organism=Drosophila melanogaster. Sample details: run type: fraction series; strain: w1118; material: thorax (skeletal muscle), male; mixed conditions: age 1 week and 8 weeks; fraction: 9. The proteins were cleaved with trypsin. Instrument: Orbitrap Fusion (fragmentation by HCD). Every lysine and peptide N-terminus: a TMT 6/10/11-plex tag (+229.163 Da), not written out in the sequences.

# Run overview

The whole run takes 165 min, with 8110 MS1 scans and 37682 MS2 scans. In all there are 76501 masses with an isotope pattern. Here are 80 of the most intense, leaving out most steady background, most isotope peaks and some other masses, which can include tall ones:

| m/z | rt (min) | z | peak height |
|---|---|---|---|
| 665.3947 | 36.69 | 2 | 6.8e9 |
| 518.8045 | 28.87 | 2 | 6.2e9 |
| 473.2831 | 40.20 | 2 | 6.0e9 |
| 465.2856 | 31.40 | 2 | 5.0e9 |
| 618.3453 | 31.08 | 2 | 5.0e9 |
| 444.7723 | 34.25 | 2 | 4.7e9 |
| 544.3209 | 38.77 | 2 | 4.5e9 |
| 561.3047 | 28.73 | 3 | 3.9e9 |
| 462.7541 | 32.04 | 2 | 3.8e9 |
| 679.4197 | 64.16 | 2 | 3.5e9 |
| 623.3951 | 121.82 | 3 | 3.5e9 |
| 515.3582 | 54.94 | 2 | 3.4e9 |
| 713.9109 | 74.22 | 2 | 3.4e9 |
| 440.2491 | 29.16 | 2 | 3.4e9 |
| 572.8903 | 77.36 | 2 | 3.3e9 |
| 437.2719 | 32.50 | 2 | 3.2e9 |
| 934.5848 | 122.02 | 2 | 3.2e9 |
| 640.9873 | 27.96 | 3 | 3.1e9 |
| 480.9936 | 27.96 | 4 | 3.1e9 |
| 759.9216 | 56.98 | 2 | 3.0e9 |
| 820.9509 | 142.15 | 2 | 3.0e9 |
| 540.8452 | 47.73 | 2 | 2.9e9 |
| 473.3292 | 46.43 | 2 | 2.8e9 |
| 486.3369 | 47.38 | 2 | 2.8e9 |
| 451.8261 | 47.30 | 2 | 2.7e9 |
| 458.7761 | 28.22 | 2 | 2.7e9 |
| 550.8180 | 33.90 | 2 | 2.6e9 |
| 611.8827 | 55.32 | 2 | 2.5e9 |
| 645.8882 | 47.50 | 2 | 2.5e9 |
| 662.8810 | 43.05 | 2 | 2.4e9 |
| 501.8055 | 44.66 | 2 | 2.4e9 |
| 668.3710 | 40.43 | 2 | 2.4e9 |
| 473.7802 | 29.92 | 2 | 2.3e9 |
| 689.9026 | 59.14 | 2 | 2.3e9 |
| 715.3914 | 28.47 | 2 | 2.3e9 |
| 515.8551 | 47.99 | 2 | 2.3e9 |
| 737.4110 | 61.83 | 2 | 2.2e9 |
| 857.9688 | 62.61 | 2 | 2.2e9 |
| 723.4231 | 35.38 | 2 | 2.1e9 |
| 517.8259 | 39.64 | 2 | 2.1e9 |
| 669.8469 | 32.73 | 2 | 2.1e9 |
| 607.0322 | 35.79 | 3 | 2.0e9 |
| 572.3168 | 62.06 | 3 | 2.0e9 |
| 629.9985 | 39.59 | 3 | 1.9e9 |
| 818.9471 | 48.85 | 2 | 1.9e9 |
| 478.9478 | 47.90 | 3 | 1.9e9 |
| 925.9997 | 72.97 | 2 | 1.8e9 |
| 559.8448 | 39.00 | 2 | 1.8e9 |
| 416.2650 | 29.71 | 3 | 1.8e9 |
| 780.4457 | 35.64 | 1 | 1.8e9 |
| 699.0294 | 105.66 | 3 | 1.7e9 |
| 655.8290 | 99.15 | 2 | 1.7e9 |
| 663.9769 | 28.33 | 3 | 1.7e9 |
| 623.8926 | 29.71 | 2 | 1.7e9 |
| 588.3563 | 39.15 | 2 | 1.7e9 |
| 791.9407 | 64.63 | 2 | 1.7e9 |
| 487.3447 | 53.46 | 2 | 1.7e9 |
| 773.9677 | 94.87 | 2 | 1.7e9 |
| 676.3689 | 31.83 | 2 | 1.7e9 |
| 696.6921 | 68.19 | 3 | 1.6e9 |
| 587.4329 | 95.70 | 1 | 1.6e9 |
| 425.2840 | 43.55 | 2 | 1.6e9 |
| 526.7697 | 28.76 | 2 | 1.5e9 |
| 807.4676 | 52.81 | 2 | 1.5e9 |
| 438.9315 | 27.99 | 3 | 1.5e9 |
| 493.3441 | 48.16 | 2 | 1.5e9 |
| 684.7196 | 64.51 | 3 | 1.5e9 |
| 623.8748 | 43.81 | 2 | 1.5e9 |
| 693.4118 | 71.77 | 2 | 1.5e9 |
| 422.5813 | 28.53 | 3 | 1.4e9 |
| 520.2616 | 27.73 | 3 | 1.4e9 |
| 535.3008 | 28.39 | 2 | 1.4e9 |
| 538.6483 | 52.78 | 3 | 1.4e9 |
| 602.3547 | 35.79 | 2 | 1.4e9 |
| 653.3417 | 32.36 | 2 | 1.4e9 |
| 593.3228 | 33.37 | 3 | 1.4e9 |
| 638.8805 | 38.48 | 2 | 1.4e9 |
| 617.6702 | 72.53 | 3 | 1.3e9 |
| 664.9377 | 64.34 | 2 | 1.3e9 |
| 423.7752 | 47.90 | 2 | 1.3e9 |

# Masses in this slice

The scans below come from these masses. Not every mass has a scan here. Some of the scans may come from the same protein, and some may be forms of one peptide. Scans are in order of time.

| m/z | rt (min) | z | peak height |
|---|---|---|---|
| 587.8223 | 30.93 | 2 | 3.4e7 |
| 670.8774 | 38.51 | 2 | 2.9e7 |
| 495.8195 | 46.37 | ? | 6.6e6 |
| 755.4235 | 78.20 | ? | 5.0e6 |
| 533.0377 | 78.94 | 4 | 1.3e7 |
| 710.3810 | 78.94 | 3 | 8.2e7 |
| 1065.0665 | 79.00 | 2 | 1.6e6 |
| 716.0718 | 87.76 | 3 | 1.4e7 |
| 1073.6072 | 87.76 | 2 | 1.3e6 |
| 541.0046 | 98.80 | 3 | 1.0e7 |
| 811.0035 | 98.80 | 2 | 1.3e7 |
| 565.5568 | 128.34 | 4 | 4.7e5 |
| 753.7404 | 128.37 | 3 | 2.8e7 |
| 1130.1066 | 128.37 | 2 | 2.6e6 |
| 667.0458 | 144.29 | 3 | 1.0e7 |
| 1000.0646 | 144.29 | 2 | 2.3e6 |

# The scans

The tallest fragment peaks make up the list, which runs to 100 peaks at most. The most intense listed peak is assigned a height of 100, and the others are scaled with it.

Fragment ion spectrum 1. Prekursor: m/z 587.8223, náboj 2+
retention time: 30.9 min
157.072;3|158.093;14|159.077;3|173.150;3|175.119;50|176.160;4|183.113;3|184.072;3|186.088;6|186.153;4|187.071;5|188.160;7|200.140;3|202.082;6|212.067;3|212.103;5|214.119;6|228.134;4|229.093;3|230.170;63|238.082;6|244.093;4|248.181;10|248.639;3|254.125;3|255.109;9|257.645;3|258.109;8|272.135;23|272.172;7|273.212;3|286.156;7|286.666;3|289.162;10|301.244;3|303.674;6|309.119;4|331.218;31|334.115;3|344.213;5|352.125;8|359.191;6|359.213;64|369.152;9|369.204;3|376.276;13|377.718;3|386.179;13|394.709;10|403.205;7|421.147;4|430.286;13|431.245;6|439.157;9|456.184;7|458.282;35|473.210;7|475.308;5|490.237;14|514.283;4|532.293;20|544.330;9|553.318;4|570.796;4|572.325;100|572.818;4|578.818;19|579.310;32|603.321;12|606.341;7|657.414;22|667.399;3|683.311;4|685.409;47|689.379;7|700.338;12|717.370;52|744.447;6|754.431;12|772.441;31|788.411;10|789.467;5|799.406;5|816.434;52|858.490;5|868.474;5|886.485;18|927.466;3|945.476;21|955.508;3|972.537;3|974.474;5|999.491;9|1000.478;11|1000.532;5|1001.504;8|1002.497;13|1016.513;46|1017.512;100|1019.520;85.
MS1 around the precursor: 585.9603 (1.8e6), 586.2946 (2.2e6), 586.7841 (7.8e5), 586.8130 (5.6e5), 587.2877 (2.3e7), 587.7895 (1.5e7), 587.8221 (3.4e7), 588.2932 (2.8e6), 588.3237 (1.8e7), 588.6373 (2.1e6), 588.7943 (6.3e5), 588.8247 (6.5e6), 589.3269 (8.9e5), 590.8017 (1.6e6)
Sequence: EVNLSNNR
Confidence: high
Protein: FI14346p (CG4950-RB, D5SHQ3)
Interpreted peaks:
y1-17: 158.093
y1: 175.119
internal SN-18: 184.072
internal NL-28: 200.140
internal SN: 202.082
internal VN: 214.119
internal NL: 228.134
internal NN: 229.093
cleaved tag: 230.170
y2-17: 272.135
y2: 289.162
a1: 331.218
b1: 359.213
y3-17: 386.179
y3: 403.205
a2: 430.286
b2: 458.282
y4-17: 473.210
y4: 490.237
a3: 544.330
b3: 572.325
precursor-18(2+): 578.818
precursor-17(2+): 579.310
y5: 603.321
a4: 657.414
b4-18: 667.399
b4: 685.409
y6-17: 700.338
y6: 717.370
a5: 744.447
b5-18: 754.431
b5: 772.441
y7-17: 799.406
y7: 816.434
a6: 858.490
b6-18: 868.474
b6: 886.485
a7: 972.537
b7: 1000.532

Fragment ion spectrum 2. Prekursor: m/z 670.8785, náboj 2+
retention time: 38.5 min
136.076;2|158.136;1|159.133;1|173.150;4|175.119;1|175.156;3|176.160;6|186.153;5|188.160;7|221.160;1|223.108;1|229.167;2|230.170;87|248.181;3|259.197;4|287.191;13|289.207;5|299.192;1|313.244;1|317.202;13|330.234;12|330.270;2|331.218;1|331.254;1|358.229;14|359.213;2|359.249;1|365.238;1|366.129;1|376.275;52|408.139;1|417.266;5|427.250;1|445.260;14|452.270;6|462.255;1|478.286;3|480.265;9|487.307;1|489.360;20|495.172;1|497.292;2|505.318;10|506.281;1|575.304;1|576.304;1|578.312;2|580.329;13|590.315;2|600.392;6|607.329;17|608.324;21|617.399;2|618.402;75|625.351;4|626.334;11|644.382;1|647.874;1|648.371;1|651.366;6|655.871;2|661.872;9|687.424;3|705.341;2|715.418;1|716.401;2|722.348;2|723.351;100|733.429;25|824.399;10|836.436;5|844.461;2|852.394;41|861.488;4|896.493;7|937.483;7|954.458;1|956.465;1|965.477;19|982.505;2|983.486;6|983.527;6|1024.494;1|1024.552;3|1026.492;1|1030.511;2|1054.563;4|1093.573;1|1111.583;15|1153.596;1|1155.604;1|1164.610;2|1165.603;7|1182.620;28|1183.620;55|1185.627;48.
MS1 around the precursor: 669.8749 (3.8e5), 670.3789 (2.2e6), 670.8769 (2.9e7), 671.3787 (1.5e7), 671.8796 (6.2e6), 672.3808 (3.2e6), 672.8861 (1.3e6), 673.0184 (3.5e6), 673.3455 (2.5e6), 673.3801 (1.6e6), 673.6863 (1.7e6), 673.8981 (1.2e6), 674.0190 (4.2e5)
Sequence: GASYDEIK
Confidence: fairly high
Alternatives: SYQDLEK - very low
Different peptides fit this precursor.
Protein: Glyceraldehyde-3-phosphate dehydrogenase 2 (Gapdh2, P07487)
Interpreted peaks under the best match:
immonium Y: 136.076
cleaved tag: 230.170
a1: 259.197
b1: 287.191
a2: 330.234
b2: 358.229
y1-17: 359.249
internal SYD: 366.129
y1: 376.275
internal YDE: 408.139
a3: 417.266
b3-18: 427.250
b3: 445.260
y2: 489.360
internal SYDE: 495.172
a4: 580.329
b4-18: 590.315
y3-18: 600.392
b4: 608.324
y3: 618.402
precursor-18(2+): 661.872
b5-18: 705.341
y4-18: 715.418
y4-17: 716.401
b5: 723.351
y4: 733.429
a6: 824.399
b6: 852.394
y5: 896.493
a7: 937.483
b7: 965.477
y6: 983.527
y7: 1054.563

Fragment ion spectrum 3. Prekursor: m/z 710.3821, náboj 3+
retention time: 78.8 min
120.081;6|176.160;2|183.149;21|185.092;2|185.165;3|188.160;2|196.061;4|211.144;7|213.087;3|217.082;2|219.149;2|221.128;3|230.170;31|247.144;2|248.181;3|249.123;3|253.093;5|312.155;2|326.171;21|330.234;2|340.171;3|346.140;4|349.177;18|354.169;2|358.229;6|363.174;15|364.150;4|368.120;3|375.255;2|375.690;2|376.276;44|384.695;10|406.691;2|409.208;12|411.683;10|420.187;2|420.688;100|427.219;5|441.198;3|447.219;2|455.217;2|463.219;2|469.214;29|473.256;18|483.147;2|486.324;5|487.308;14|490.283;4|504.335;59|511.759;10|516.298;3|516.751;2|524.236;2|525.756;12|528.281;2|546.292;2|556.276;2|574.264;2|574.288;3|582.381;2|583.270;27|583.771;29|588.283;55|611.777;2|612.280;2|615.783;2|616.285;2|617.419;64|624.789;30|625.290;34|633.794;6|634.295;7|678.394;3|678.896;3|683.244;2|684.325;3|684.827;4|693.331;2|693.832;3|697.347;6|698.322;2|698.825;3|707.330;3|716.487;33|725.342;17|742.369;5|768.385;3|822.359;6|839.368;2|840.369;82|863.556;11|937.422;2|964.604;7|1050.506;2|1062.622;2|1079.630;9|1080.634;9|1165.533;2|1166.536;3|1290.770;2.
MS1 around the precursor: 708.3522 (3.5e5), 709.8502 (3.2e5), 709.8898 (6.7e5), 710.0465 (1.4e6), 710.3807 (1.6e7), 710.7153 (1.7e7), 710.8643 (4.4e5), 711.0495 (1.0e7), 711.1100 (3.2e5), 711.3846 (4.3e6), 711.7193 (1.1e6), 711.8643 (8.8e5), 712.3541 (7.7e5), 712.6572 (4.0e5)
Sequence: QDDHDPIDTFVIQK
Confidence: high
Protein: Activity-regulated cytoskeleton associated protein 1 (Arc1, Q7K1U0)
Interpreted peaks:
immonium F: 120.081
internal PI-28: 183.149
internal DP-28: 185.092
internal PI: 211.144
internal DP: 213.087
internal DT: 217.082
internal FV-28: 219.149
internal TF-28: 221.128
cleaved tag: 230.170
internal FV: 247.144
internal TF: 249.123
internal DH: 253.093
internal DPI: 326.171
a1: 330.234
internal DTF-18: 346.140
b4-18(2+): 354.169
b1: 358.229
b4(2+): 363.174
internal DTF: 364.150
internal DDH: 368.120
y1: 376.276
b5-18(2+): 411.683
b5(2+): 420.688
internal PIDT: 427.219
internal DPID: 441.198
internal DTFV: 463.219
b6(2+): 469.214
b2: 473.256
internal DDHD: 483.147
y2-18: 486.324
y2-17: 487.308
y2: 504.335
b7-18(2+): 516.751
b7(2+): 525.756
b8-18(2+): 574.264
internal PIDTF: 574.288
b8(2+): 583.270
b8(2+) isotope: 583.771
b3: 588.283
y3: 617.419
b9-18(2+): 624.789
b9-18(2+) isotope: 625.290
b9(2+): 633.794
b9(2+) isotope: 634.295
a4: 697.347
b10-18(2+): 698.322
b10(2+): 707.330
y4: 716.487
b4: 725.342
b5-18: 822.359
b5: 840.369
y5: 863.556
b6: 937.422
y6: 964.604
b7: 1050.506
y7: 1079.630
y7 isotope: 1080.634
b8: 1165.533
b8 isotope: 1166.536

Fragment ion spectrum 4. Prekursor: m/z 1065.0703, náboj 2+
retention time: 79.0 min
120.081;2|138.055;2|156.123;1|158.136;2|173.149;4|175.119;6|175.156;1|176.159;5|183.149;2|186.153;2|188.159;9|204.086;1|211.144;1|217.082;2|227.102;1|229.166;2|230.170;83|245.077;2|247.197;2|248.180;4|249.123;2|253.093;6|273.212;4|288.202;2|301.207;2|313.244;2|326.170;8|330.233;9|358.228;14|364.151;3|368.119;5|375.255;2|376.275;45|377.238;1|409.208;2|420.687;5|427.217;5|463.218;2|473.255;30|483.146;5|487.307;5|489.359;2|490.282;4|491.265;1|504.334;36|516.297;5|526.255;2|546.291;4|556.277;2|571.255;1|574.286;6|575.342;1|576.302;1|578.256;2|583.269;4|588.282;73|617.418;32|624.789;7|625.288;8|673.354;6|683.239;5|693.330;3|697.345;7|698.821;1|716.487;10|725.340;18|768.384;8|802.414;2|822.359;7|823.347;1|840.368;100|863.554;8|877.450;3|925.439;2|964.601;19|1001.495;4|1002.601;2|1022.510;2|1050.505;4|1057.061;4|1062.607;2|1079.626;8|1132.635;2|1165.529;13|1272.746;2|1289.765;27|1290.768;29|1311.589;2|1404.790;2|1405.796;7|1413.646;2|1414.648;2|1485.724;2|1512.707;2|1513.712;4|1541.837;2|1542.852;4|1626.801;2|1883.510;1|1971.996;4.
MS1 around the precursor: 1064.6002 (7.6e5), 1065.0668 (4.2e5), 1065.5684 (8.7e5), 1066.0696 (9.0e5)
Same neutral mass as scan 3, in a different charge state and at about the same time. Shared peaks include that scan's b8(2+), y1, y2, y3, y4, y5, y6 and y7.
Sequence: QDDHDPIDTFVIQK
Confidence: high
Protein: Activity-regulated cytoskeleton associated protein 1 (Arc1, Q7K1U0)
Interpreted peaks:
immonium F: 120.081
internal PI-28: 183.149
internal PI: 211.144
internal DT: 217.082
cleaved tag: 230.170
internal TF: 249.123
internal DH: 253.093
internal DPI: 326.170
a1: 330.233
b1: 358.228
internal DTF: 364.151
internal DDH: 368.119
y1: 376.275
internal PIDT: 427.217
internal DTFV: 463.218
b2: 473.255
internal DDHD: 483.146
y2-17: 487.307
y2: 504.334
b3-17: 571.255
internal PIDTF: 574.286
b8(2+): 583.269
b3: 588.282
y3: 617.418
b9-18(2+): 624.789
b9-18(2+) isotope: 625.288
internal PIDTFV: 673.354
a4: 697.345
y4: 716.487
b4: 725.340
b5-18: 822.359
b5-17: 823.347
b5: 840.368
y5: 863.554
y6: 964.601
a7: 1022.510
b7: 1050.505
y7-17: 1062.607
y7: 1079.626
b8: 1165.529
y9-17: 1272.746
y9: 1289.765
y9 isotope: 1290.768
y10: 1404.790
b10: 1413.646
b10 isotope: 1414.648
b11: 1512.707
y11: 1541.837

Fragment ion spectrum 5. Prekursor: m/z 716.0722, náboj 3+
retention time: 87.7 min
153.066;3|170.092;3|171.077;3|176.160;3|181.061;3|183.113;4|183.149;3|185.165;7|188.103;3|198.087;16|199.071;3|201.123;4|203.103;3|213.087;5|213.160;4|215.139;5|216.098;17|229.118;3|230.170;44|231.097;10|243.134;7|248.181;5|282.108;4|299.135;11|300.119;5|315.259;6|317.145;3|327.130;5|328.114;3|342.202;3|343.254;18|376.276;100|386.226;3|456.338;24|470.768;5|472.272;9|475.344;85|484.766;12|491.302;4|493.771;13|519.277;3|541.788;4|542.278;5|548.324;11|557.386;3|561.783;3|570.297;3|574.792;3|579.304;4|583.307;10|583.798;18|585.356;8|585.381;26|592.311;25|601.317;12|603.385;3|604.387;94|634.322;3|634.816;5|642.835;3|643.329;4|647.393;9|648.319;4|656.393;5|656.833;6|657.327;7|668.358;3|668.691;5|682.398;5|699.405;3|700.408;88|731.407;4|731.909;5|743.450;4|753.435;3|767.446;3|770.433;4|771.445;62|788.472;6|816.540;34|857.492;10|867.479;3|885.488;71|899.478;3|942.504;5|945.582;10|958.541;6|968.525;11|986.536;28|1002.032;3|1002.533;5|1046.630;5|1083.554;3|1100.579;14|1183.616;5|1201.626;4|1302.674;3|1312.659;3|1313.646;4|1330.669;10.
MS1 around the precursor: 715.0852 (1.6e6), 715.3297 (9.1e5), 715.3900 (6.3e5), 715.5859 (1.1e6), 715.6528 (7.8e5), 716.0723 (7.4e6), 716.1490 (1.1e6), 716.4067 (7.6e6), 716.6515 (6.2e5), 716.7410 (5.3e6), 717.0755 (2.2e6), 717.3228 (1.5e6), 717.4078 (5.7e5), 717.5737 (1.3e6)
Sequence: LLEDANTNTEVIEVK
Confidence: high
Protein: DE-cadherin (shg, Q24298)
Interpreted peaks:
internal VI-28: 185.165
internal NT-28: 188.103
internal NT-18: 198.087
internal EV-28: 201.123
internal TE-28: 203.103
internal TE-18: 213.087
internal VI: 213.160
internal LE-28: 215.139
internal NT: 216.098
internal EV: 229.118
cleaved tag: 230.170
internal TE: 231.097
internal LE: 243.134
internal TNT-18: 299.135
a1: 315.259
internal TNT: 317.145
internal EVI: 342.202
b1: 343.254
y1: 376.276
b2: 456.338
y2: 475.344
a3: 557.386
b3: 585.381
y3: 604.387
b4-18: 682.398
b4: 700.408
a5: 743.450
b5-18: 753.435
b5: 771.445
y5: 816.540
a6: 857.492
b6-18: 867.479
b6: 885.488
y6: 945.582
a7: 958.541
b7-18: 968.525
b7: 986.536
y7: 1046.630
b8-17: 1083.554
b8: 1100.579
b9-18: 1183.616
b9: 1201.626
a10: 1302.674
b10-18: 1312.659
b10-17: 1313.646
b10: 1330.669

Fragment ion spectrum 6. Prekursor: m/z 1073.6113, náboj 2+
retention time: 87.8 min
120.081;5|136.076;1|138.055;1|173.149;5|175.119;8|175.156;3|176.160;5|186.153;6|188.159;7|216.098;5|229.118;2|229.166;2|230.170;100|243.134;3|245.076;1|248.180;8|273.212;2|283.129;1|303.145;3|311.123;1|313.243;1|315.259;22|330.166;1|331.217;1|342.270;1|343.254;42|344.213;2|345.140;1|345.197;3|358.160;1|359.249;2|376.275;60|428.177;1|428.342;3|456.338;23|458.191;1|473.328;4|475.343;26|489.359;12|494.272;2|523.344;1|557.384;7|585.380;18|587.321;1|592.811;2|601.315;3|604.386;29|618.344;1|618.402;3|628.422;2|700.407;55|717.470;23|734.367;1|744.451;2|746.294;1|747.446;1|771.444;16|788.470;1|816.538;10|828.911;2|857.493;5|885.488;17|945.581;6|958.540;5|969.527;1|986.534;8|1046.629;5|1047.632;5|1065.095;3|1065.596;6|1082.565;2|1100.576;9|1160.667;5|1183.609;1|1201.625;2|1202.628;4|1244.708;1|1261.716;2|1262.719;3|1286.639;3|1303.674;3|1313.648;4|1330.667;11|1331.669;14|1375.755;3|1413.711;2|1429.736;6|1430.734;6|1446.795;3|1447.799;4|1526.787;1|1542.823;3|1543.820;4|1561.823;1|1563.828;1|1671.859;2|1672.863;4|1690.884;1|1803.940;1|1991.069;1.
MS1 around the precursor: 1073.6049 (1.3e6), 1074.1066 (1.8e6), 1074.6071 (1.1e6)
The same neutral mass as scan 5, at another charge and at about the same time. Recurring here: scan 5's b9, b10, y1, y2, y3, y5, y6 and y7.
Sequence: LLEDANTNTEVIEVK
Confidence: fairly high
Protein: DE-cadherin (shg, Q24298)
Interpreted peaks:
internal NT: 216.098
internal EV: 229.118
cleaved tag: 230.170
internal LE: 243.134
internal ED: 245.076
a1: 315.259
internal TEV: 330.166
b1: 343.254
internal NTE: 345.140
internal LED: 358.160
y1-17: 359.249
y1: 376.275
a2: 428.342
b2: 456.338
y2: 475.343
a3: 557.384
b3: 585.380
y3: 604.386
b4: 700.407
y4: 717.470
b5: 771.444
y5: 816.538
a6: 857.493
b6: 885.488
y6: 945.581
a7: 958.540
b7: 986.534
y7: 1046.629
y7 isotope: 1047.632
precursor-17(2+): 1065.095
precursor-17(2+) isotope: 1065.596
b8-18: 1082.565
b8: 1100.576
y8: 1160.667
b9-18: 1183.609
b9: 1201.625
y9: 1261.716
b10-17: 1313.648
b10: 1330.667
b10 isotope: 1331.669
y10: 1375.755
b11: 1429.736
b11 isotope: 1430.734
y11: 1446.795
y11 isotope: 1447.799
b12: 1542.823
y12-18: 1543.820
y12: 1561.823
b13: 1671.859
y13-18: 1672.863
y14: 1803.940

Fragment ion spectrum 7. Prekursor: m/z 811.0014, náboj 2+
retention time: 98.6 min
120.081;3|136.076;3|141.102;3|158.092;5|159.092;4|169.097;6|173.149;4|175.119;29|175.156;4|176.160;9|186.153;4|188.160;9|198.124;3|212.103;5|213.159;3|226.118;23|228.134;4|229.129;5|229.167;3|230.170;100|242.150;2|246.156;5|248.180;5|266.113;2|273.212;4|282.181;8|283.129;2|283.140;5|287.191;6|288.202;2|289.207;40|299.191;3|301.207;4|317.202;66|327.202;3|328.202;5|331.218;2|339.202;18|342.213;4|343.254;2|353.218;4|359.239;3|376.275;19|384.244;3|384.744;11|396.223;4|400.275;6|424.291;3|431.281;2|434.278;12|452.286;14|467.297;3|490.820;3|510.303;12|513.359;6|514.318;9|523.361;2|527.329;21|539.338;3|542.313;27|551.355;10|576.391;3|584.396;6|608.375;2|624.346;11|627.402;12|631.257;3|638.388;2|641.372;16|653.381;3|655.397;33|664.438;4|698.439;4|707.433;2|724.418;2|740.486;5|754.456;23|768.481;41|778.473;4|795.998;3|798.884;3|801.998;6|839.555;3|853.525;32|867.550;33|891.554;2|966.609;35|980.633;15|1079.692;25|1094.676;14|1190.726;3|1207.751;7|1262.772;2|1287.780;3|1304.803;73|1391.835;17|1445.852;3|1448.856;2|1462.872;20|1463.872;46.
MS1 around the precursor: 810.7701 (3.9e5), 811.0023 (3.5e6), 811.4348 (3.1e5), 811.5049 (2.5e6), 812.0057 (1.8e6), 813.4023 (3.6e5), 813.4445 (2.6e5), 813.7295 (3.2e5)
Sequence: SPQLLVINPALAR
Confidence: high
Protein: Probable cytochrome P450 28a5 (Cyp28a5, Q9V419)
Interpreted peaks:
internal PA-28: 141.102
y1-17: 158.092
internal PA: 169.097
y1: 175.119
internal PQ-28: 198.124
internal NP: 212.103
internal LV: 213.159
internal PQ: 226.118
internal IN: 228.134
y2-17: 229.129
cleaved tag: 230.170
internal QL: 242.150
y2: 246.156
internal PAL: 282.181
internal NPA: 283.140
a1: 289.207
b1: 317.202
internal VIN: 327.202
internal PQL: 339.202
y3-17: 342.213
internal PALA: 353.218
y3: 359.239
internal INPA: 396.223
internal PQLL: 452.286
y5-17: 510.303
a3: 514.318
y5: 527.329
b3: 542.313
internal PQLLV: 551.355
y6-17: 624.346
a4: 627.402
y6: 641.372
b4: 655.397
internal PQLLVI: 664.438
a5: 740.486
y7: 754.456
b5: 768.481
precursor-18(2+): 801.998
a6: 839.555
y8: 853.525
b6: 867.550
y9: 966.609
b7: 980.633
y10: 1079.692
b8: 1094.676
y11-17: 1190.726
y11: 1207.751
b10: 1262.772
y12-17: 1287.780
y12: 1304.803

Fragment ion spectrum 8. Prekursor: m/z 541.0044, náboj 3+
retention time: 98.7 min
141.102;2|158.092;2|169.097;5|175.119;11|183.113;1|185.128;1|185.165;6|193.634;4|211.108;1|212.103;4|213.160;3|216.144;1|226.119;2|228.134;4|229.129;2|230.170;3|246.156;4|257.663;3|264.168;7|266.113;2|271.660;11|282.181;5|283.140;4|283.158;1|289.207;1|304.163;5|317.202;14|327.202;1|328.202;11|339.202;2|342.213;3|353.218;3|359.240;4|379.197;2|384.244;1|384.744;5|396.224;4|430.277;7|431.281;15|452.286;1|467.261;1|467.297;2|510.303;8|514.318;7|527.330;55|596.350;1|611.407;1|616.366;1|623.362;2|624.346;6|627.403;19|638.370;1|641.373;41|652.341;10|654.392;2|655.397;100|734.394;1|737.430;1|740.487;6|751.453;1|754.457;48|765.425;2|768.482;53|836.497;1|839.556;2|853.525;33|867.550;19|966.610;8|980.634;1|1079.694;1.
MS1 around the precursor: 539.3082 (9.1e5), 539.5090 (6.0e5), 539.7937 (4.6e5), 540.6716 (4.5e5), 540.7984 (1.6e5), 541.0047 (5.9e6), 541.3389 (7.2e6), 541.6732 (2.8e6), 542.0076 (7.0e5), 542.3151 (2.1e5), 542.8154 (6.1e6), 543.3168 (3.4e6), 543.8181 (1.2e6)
The same neutral mass as scan 7, at another charge and at about the same time. Shared peaks include that scan's y2, y3, y5, y6, y7, y8, y9 and y10.
Sequence: SPQLLVINPALAR
Confidence: high
Protein: Probable cytochrome P450 28a5 (Cyp28a5, Q9V419)
Interpreted peaks:
internal PA-28: 141.102
y1-17: 158.092
internal PA: 169.097
y1: 175.119
internal AL: 185.128
internal LV-28: 185.165
internal NP: 212.103
internal LV: 213.160
internal PQ: 226.119
internal IN: 228.134
y2-17: 229.129
cleaved tag: 230.170
y2: 246.156
y5(2+): 264.168
internal PAL: 282.181
internal NPA: 283.140
a1: 289.207
b1: 317.202
internal VIN: 327.202
internal PQL: 339.202
y3-17: 342.213
internal PALA: 353.218
y3: 359.240
internal INPA: 396.224
y4: 430.277
internal PQLL: 452.286
y5-17: 510.303
a3: 514.318
y5: 527.330
y6-17: 624.346
a4: 627.403
b4-17: 638.370
y6: 641.373
b4: 655.397
y7-17: 737.430
a5: 740.487
b5-17: 751.453
y7: 754.457
b5: 768.482
y8-17: 836.497
a6: 839.556
y8: 853.525
b6: 867.550
y9: 966.610
b7: 980.634
y10: 1079.694

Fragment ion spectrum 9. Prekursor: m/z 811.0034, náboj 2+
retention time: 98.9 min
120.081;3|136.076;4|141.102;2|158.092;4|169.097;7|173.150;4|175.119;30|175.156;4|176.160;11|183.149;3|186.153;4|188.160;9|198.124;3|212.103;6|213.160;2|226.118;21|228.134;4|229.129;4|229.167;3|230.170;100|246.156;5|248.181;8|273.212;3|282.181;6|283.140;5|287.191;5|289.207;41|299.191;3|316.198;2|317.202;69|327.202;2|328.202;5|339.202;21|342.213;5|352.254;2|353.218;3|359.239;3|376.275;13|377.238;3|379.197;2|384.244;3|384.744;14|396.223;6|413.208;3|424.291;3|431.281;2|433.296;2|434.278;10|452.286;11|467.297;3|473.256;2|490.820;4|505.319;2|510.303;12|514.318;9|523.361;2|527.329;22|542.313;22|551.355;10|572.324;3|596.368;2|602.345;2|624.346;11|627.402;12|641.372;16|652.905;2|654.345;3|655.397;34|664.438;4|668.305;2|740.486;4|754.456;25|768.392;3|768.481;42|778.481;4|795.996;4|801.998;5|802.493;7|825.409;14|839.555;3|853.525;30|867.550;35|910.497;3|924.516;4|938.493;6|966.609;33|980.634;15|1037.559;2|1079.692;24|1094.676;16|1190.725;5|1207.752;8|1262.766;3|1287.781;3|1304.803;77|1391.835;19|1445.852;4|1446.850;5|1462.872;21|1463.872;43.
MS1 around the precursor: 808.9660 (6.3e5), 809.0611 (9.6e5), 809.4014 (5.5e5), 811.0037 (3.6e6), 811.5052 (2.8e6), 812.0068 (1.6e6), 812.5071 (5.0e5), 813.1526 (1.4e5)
The same neutral mass as scan 8, at another charge and at about the same time. Recurring here: scan 8's y2, y3, y5, y6, y7, y8, y9 and y10.
Sequence: SPQLLVINPALAR
Confidence: high
Protein: Probable cytochrome P450 28a5 (Cyp28a5, Q9V419)
Interpreted peaks:
internal PA-28: 141.102
y1-17: 158.092
internal PA: 169.097
y1: 175.119
internal PQ-28: 198.124
internal NP: 212.103
internal LV: 213.160
internal PQ: 226.118
internal IN: 228.134
y2-17: 229.129
cleaved tag: 230.170
y2: 246.156
internal PAL: 282.181
internal NPA: 283.140
a1: 289.207
b1: 317.202
internal VIN: 327.202
internal PQL: 339.202
y3-17: 342.213
internal PALA: 353.218
y3: 359.239
internal INPA: 396.223
internal PQLL: 452.286
y5-17: 510.303
a3: 514.318
y5: 527.329
b3: 542.313
internal PQLLV: 551.355
y6-17: 624.346
a4: 627.402
y6: 641.372
y12(2+): 652.905
b4: 655.397
internal PQLLVI: 664.438
a5: 740.486
y7: 754.456
b5: 768.481
precursor-18(2+): 801.998
precursor-17(2+): 802.493
a6: 839.555
y8: 853.525
b6: 867.550
y9: 966.609
b7: 980.634
y10: 1079.692
b8: 1094.676
y11-17: 1190.725
y11: 1207.752
b10: 1262.766
y12-17: 1287.781
y12: 1304.803

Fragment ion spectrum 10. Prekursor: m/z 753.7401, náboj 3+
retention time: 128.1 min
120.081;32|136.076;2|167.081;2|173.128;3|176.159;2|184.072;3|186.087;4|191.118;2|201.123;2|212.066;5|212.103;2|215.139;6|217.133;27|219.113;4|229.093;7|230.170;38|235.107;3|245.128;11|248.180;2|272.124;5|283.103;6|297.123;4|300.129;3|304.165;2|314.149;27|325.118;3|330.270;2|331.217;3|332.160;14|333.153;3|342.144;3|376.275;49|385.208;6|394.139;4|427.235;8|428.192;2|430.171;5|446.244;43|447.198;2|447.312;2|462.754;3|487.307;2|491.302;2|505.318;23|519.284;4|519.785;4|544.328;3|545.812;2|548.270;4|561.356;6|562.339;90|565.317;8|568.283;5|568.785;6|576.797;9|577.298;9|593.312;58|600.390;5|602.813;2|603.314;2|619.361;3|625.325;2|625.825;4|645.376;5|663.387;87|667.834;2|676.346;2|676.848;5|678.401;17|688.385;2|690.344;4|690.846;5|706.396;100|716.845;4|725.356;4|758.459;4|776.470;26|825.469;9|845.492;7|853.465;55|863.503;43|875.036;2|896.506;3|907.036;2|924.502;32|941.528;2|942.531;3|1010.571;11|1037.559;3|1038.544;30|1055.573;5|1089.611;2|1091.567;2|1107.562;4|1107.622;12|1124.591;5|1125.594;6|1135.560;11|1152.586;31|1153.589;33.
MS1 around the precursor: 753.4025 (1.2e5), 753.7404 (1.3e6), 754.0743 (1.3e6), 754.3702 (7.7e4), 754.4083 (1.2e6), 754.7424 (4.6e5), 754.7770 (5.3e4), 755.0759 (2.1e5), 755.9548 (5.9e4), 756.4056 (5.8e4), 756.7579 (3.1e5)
Sequence: TDFIFANNPFSLTGEK
Confidence: high
Protein: Probable cytochrome P450 28a5 (Cyp28a5, Q9V419)
Interpreted peaks:
immonium F: 120.081
internal SL-28: 173.128
internal AN: 186.087
internal FA-28: 191.118
internal SL: 201.123
internal NP: 212.103
internal LT: 215.139
internal PF-28: 217.133
internal FA: 219.113
internal NN: 229.093
cleaved tag: 230.170
internal FS: 235.107
internal PF: 245.128
internal ANN: 300.129
internal PFS-18: 314.149
b1: 331.217
internal PFS: 332.160
internal FAN: 333.153
y1: 376.275
b2: 446.244
internal FANN: 447.198
y2-18: 487.307
y2: 505.318
y3-18: 544.328
y3: 562.339
a3: 565.317
b3: 593.312
internal PFSLTG: 603.314
y4-18: 645.376
y4: 663.387
a4: 678.401
b4-18: 688.385
b4: 706.396
y5-18: 758.459
y5: 776.470
a5: 825.469
y6-18: 845.492
b5: 853.465
y6: 863.503
a6: 896.506
b6: 924.502
y7: 1010.571
b7: 1038.544
y8-18: 1089.611
y8: 1107.622
a8: 1124.591
a8 isotope: 1125.594
b8-17: 1135.560
b8: 1152.586
b8 isotope: 1153.589

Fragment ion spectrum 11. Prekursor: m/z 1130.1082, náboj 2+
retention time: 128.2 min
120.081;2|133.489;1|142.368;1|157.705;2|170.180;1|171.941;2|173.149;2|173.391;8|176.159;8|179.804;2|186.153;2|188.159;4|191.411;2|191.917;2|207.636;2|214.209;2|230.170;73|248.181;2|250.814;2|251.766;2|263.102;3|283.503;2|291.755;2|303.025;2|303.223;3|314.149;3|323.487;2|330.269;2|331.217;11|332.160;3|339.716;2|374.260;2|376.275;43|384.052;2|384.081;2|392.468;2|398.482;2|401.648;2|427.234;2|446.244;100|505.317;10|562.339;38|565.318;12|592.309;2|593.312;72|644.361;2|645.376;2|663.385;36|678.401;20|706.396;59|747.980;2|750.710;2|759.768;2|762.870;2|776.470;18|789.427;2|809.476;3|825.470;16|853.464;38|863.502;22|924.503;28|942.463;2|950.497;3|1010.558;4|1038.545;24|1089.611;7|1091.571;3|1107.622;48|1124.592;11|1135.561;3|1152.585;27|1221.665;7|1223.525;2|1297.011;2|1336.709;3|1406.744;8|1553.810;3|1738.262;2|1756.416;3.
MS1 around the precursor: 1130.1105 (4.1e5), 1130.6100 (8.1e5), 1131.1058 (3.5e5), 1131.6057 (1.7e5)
Same neutral mass as scan 10, in a different charge state and at about the same time. The peaks in common include scan 10's b8, y1, y2, y3, y4, y5, y6 and y8.
Sequence: TDFIFANNPFSLTGEK
Confidence: high
Protein: Probable cytochrome P450 28a5 (Cyp28a5, Q9V419)
Interpreted peaks:
immonium F: 120.081
cleaved tag: 230.170
internal DF: 263.102
a1: 303.223
internal PFS-18: 314.149
b1: 331.217
internal PFS: 332.160
y1: 376.275
b2: 446.244
y2: 505.317
y3: 562.339
a3: 565.318
b3: 593.312
y4-18: 645.376
y4: 663.385
a4: 678.401
b4: 706.396
y5: 776.470
a5: 825.470
b5: 853.464
y6: 863.502
b6: 924.503
b7: 1038.545
y8-18: 1089.611
y8: 1107.622
a8: 1124.592
b8-17: 1135.561
b8: 1152.585
y9: 1221.665
y11: 1406.744
y12: 1553.810

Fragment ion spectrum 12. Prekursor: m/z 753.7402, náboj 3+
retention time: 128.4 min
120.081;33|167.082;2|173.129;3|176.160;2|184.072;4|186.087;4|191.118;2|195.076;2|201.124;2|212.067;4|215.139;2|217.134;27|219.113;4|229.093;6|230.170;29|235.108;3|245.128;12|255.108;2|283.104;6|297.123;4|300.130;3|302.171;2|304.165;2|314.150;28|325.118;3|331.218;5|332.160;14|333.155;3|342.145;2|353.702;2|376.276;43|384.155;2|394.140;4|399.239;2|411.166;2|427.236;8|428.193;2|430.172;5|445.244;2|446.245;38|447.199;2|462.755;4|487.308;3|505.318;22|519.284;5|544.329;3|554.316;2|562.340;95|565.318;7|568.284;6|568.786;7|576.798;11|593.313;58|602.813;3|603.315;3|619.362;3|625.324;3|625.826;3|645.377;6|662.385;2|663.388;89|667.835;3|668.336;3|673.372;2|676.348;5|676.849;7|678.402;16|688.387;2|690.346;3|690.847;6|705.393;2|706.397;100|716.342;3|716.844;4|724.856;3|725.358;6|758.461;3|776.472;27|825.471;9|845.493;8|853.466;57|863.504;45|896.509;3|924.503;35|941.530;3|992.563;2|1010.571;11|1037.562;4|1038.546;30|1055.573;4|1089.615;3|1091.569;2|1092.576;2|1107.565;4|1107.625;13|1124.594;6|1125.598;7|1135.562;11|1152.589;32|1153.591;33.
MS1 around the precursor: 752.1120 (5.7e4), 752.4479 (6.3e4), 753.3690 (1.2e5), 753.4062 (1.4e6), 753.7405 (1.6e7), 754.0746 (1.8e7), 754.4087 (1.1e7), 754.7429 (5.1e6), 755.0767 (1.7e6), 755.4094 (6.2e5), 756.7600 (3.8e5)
The same precursor as scan 10 and at about the same time. The peaks in common include scan 10's y1, y2, y3, y4, y5, y6, y7 and y8.
Sequence: TDFIFANNPFSLTGEK
Confidence: high
Protein: Probable cytochrome P450 28a5 (Cyp28a5, Q9V419)
Interpreted peaks:
immonium F: 120.081
internal SL-28: 173.129
internal AN: 186.087
internal FA-28: 191.118
internal SL: 201.124
internal LT: 215.139
internal PF-28: 217.134
internal FA: 219.113
internal NN: 229.093
cleaved tag: 230.170
internal FS: 235.108
internal PF: 245.128
internal ANN: 300.130
internal SLT: 302.171
internal PFS-18: 314.150
b1: 331.218
internal PFS: 332.160
internal FAN: 333.155
y1: 376.276
internal PFSL: 445.244
b2: 446.245
internal FANN: 447.199
y2-18: 487.308
y2: 505.318
y3-18: 544.329
y8(2+): 554.316
y3: 562.340
a3: 565.318
b3: 593.313
internal PFSLTG: 603.315
y4-18: 645.377
y4: 663.388
a4: 678.402
b4-18: 688.387
b4: 706.397
y5-18: 758.461
y5: 776.472
a5: 825.471
y6-18: 845.493
b5: 853.466
y6: 863.504
a6: 896.509
b6: 924.503
y7-18: 992.563
y7: 1010.571
b7: 1038.546
y8-18: 1089.615
y8: 1107.625
a8: 1124.594
a8 isotope: 1125.598
b8-17: 1135.562
b8: 1152.589
b8 isotope: 1153.591

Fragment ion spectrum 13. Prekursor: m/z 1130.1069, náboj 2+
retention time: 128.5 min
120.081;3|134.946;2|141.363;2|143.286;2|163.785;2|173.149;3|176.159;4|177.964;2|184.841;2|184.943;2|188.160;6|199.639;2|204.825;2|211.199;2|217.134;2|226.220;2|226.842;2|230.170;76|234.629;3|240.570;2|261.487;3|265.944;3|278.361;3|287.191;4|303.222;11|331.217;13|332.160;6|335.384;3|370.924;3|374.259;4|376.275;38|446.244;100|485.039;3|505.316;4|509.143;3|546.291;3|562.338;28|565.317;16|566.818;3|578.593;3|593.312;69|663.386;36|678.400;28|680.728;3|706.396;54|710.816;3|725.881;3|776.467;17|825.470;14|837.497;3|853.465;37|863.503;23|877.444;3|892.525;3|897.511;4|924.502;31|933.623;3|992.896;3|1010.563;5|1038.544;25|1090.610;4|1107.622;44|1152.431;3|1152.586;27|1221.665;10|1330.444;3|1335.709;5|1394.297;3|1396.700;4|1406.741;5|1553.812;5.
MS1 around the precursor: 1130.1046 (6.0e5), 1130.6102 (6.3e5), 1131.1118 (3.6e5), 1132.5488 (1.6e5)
The same neutral mass as scan 12, at another charge and at about the same time. Shared peaks include that scan's y1, y2, y3, y4, y5, y6, y7 and y8.
Sequence: TDFIFANNPFSLTGEK
Confidence: high
Protein: Probable cytochrome P450 28a5 (Cyp28a5, Q9V419)
Interpreted peaks:
immonium F: 120.081
cleaved tag: 230.170
a1: 303.222
b1: 331.217
internal PFS: 332.160
y1: 376.275
b2: 446.244
y2: 505.316
internal PFSLT: 546.291
y3: 562.338
a3: 565.317
b3: 593.312
y4: 663.386
a4: 678.400
b4: 706.396
y5: 776.467
a5: 825.470
b5: 853.465
y6: 863.503
b6: 924.502
y7: 1010.563
b7: 1038.544
y8: 1107.622
b8: 1152.586
y9: 1221.665
y10: 1335.709
b10: 1396.700
y11: 1406.741
y12: 1553.812

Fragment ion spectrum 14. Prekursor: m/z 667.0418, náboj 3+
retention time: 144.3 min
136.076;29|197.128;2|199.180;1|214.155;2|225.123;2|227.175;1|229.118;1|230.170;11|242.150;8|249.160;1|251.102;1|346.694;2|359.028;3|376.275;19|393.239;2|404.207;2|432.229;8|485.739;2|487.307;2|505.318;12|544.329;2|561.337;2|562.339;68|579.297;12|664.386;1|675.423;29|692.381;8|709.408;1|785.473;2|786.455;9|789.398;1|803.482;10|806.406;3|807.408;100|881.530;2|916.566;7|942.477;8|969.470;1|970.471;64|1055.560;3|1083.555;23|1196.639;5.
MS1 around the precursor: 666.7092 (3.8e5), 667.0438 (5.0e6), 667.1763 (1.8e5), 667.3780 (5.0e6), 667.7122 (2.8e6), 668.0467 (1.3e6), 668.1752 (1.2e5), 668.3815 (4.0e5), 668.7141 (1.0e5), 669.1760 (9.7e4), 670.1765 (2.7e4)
Sequence: SDFLDYILQLGEK
Confidence: high
Protein: Probable cytochrome P450 28a5 (Cyp28a5, Q9V419)
Interpreted peaks:
immonium Y: 136.076
internal IL-28: 199.180
internal LQ-28: 214.155
internal IL: 227.175
internal LD: 229.118
cleaved tag: 230.170
internal LQ: 242.150
y1: 376.275
y5-18(2+): 393.239
b2: 432.229
y2-18: 487.307
y2: 505.318
y3-18: 544.329
y3: 562.339
b3: 579.297
a4: 664.386
y4: 675.423
b4: 692.381
y5-18: 785.473
y5-17: 786.455
b5-18: 789.398
y5: 803.482
b5: 807.408
y6: 916.566
a6: 942.477
b6: 970.471
a7: 1055.560
b7: 1083.555
b8: 1196.639

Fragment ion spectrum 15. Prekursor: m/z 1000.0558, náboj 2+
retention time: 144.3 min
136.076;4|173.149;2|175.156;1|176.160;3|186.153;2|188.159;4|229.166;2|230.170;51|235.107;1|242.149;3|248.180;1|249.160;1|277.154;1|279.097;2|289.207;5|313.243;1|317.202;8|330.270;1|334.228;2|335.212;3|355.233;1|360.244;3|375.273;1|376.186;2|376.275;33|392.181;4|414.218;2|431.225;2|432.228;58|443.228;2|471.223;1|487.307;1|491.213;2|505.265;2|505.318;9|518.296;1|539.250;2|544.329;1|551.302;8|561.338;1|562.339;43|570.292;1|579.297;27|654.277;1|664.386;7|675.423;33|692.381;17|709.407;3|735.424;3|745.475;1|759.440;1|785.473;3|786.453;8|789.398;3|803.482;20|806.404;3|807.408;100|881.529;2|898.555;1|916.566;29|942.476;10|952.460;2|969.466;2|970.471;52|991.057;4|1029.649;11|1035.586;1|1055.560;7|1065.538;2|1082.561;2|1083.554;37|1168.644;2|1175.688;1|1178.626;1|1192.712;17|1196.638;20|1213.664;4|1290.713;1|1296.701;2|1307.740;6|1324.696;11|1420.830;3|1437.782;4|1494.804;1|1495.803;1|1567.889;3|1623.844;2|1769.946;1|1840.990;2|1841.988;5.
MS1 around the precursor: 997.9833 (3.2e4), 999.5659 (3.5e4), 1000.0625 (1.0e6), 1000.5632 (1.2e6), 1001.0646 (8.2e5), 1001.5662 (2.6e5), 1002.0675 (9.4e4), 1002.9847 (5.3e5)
The same neutral mass as scan 14, at another charge and at about the same time. Shared peaks include scan 14's b7, b8, y1, y2, y3, y4, y5 and y6.
Sequence: SDFLDYILQLGEK
Confidence: fairly high
Protein: Probable cytochrome P450 28a5 (Cyp28a5, Q9V419)
Interpreted peaks:
immonium Y: 136.076
cleaved tag: 230.170
internal LQ: 242.149
internal YI-28: 249.160
internal YI: 277.154
internal DY: 279.097
a1: 289.207
b1: 317.202
internal ILQ: 355.233
internal DFL: 376.186
y1: 376.275
internal LDY: 392.181
b2-18: 414.218
b2: 432.228
y2-18: 487.307
internal DFLD: 491.213
internal LDYI: 505.265
y2: 505.318
internal YILQ: 518.296
internal FLDY: 539.250
y3-18: 544.329
a3: 551.302
y3: 562.339
b3: 579.297
a4: 664.386
y4: 675.423
b4: 692.381
y5-18: 785.473
y5-17: 786.453
b5-18: 789.398
y5: 803.482
b5: 807.408
y6-18: 898.555
y6: 916.566
a6: 942.476
b6-18: 952.460
b6: 970.471
precursor-18(2+): 991.057
y7: 1029.649
a7: 1055.560
b7-18: 1065.538
b7: 1083.554
a8: 1168.644
y8-17: 1175.688
b8-18: 1178.626
y8: 1192.712
b8: 1196.638
y9-17: 1290.713
a9: 1296.701
y9: 1307.740
b9: 1324.696
y10: 1420.830
b10: 1437.782
b11: 1494.804
b11 isotope: 1495.803
y11: 1567.889
b12: 1623.844

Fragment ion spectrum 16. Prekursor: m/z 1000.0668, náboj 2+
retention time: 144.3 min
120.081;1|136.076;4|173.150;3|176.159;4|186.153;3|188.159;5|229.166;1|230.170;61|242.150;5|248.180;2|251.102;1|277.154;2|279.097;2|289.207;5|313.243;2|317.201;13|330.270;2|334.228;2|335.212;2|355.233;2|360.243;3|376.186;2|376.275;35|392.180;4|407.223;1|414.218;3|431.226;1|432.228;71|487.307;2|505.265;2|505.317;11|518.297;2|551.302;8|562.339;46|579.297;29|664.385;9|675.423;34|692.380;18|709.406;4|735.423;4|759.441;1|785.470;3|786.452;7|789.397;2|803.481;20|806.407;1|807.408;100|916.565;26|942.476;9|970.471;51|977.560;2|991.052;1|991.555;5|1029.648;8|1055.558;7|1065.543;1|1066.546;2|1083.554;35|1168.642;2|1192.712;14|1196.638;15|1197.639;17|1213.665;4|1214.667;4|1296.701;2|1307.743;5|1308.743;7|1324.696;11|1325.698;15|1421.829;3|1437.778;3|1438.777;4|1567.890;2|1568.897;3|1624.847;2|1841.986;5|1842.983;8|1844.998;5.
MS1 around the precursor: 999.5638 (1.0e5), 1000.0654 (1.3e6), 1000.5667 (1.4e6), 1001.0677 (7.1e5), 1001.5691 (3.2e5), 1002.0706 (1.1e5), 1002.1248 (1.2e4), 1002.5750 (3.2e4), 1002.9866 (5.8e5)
Same neutral mass as scan 14, in a different charge state and at about the same time. Shared peaks include that scan's b7, b8, y1, y2, y3, y4, y5 and y6.
Sequence: SDFLDYILQLGEK
Confidence: fairly high
Protein: Probable cytochrome P450 28a5 (Cyp28a5, Q9V419)
Interpreted peaks:
immonium F: 120.081
immonium Y: 136.076
cleaved tag: 230.170
internal LQ: 242.150
internal DY-28: 251.102
internal YI: 277.154
internal DY: 279.097
a1: 289.207
b1: 317.201
internal ILQ: 355.233
internal DFL: 376.186
y1: 376.275
internal LDY: 392.180
b2-18: 414.218
b2: 432.228
y2-18: 487.307
internal LDYI: 505.265
y2: 505.317
internal YILQ: 518.297
a3: 551.302
y3: 562.339
b3: 579.297
a4: 664.385
y4: 675.423
b4: 692.380
y5-18: 785.470
y5-17: 786.452
b5-18: 789.397
y5: 803.481
b5: 807.408
y6: 916.565
a6: 942.476
b6: 970.471
precursor-18(2+): 991.052
precursor-17(2+): 991.555
y7: 1029.648
a7: 1055.558
b7-18: 1065.543
b7: 1083.554
a8: 1168.642
y8: 1192.712
b8: 1196.638
b8 isotope: 1197.639
a9: 1296.701
y9: 1307.743
y9 isotope: 1308.743
b9: 1324.696
b9 isotope: 1325.698
b10: 1437.778
b10 isotope: 1438.777
y11: 1567.890
y11 isotope: 1568.897

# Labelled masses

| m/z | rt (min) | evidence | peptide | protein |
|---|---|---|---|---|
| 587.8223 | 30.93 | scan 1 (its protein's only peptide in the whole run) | EVNLSNNR | FI14346p (D5SHQ3) (rests on one peptide) |
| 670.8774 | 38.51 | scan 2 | GASYDEIK | Gapdh2 |
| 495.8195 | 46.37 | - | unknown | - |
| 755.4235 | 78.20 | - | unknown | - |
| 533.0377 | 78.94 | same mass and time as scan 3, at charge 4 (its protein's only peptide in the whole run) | QDDHDPIDTFVIQK | Arc1 (rests on one peptide) |
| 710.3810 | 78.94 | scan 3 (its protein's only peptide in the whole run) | QDDHDPIDTFVIQK | Arc1 (rests on one peptide) |
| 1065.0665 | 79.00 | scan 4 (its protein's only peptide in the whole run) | QDDHDPIDTFVIQK | Arc1 (rests on one peptide) |
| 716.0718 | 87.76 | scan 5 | LLEDANTNTEVIEVK | shg |
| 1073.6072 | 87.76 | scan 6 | LLEDANTNTEVIEVK | shg |
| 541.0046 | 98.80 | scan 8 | SPQLLVINPALAR | Cyp28a5 |
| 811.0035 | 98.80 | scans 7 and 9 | SPQLLVINPALAR | Cyp28a5 |
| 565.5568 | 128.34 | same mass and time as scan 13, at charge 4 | TDFIFANNPFSLTGEK | Cyp28a5 |
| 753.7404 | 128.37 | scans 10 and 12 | TDFIFANNPFSLTGEK | Cyp28a5 |
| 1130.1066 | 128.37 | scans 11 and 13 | TDFIFANNPFSLTGEK | Cyp28a5 |
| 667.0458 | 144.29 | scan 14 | SDFLDYILQLGEK | Cyp28a5 |
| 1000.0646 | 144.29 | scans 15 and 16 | SDFLDYILQLGEK | Cyp28a5 |

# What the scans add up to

- Scans 7, 8, 9, 10, 11, 12, 13, 14, 15 and 16: 3 peptides of Probable cytochrome P450 28a5 (Cyp28a5, Q9V419). These scans cover residues 79-91, 114-129 and 277-289 of its 505 residues.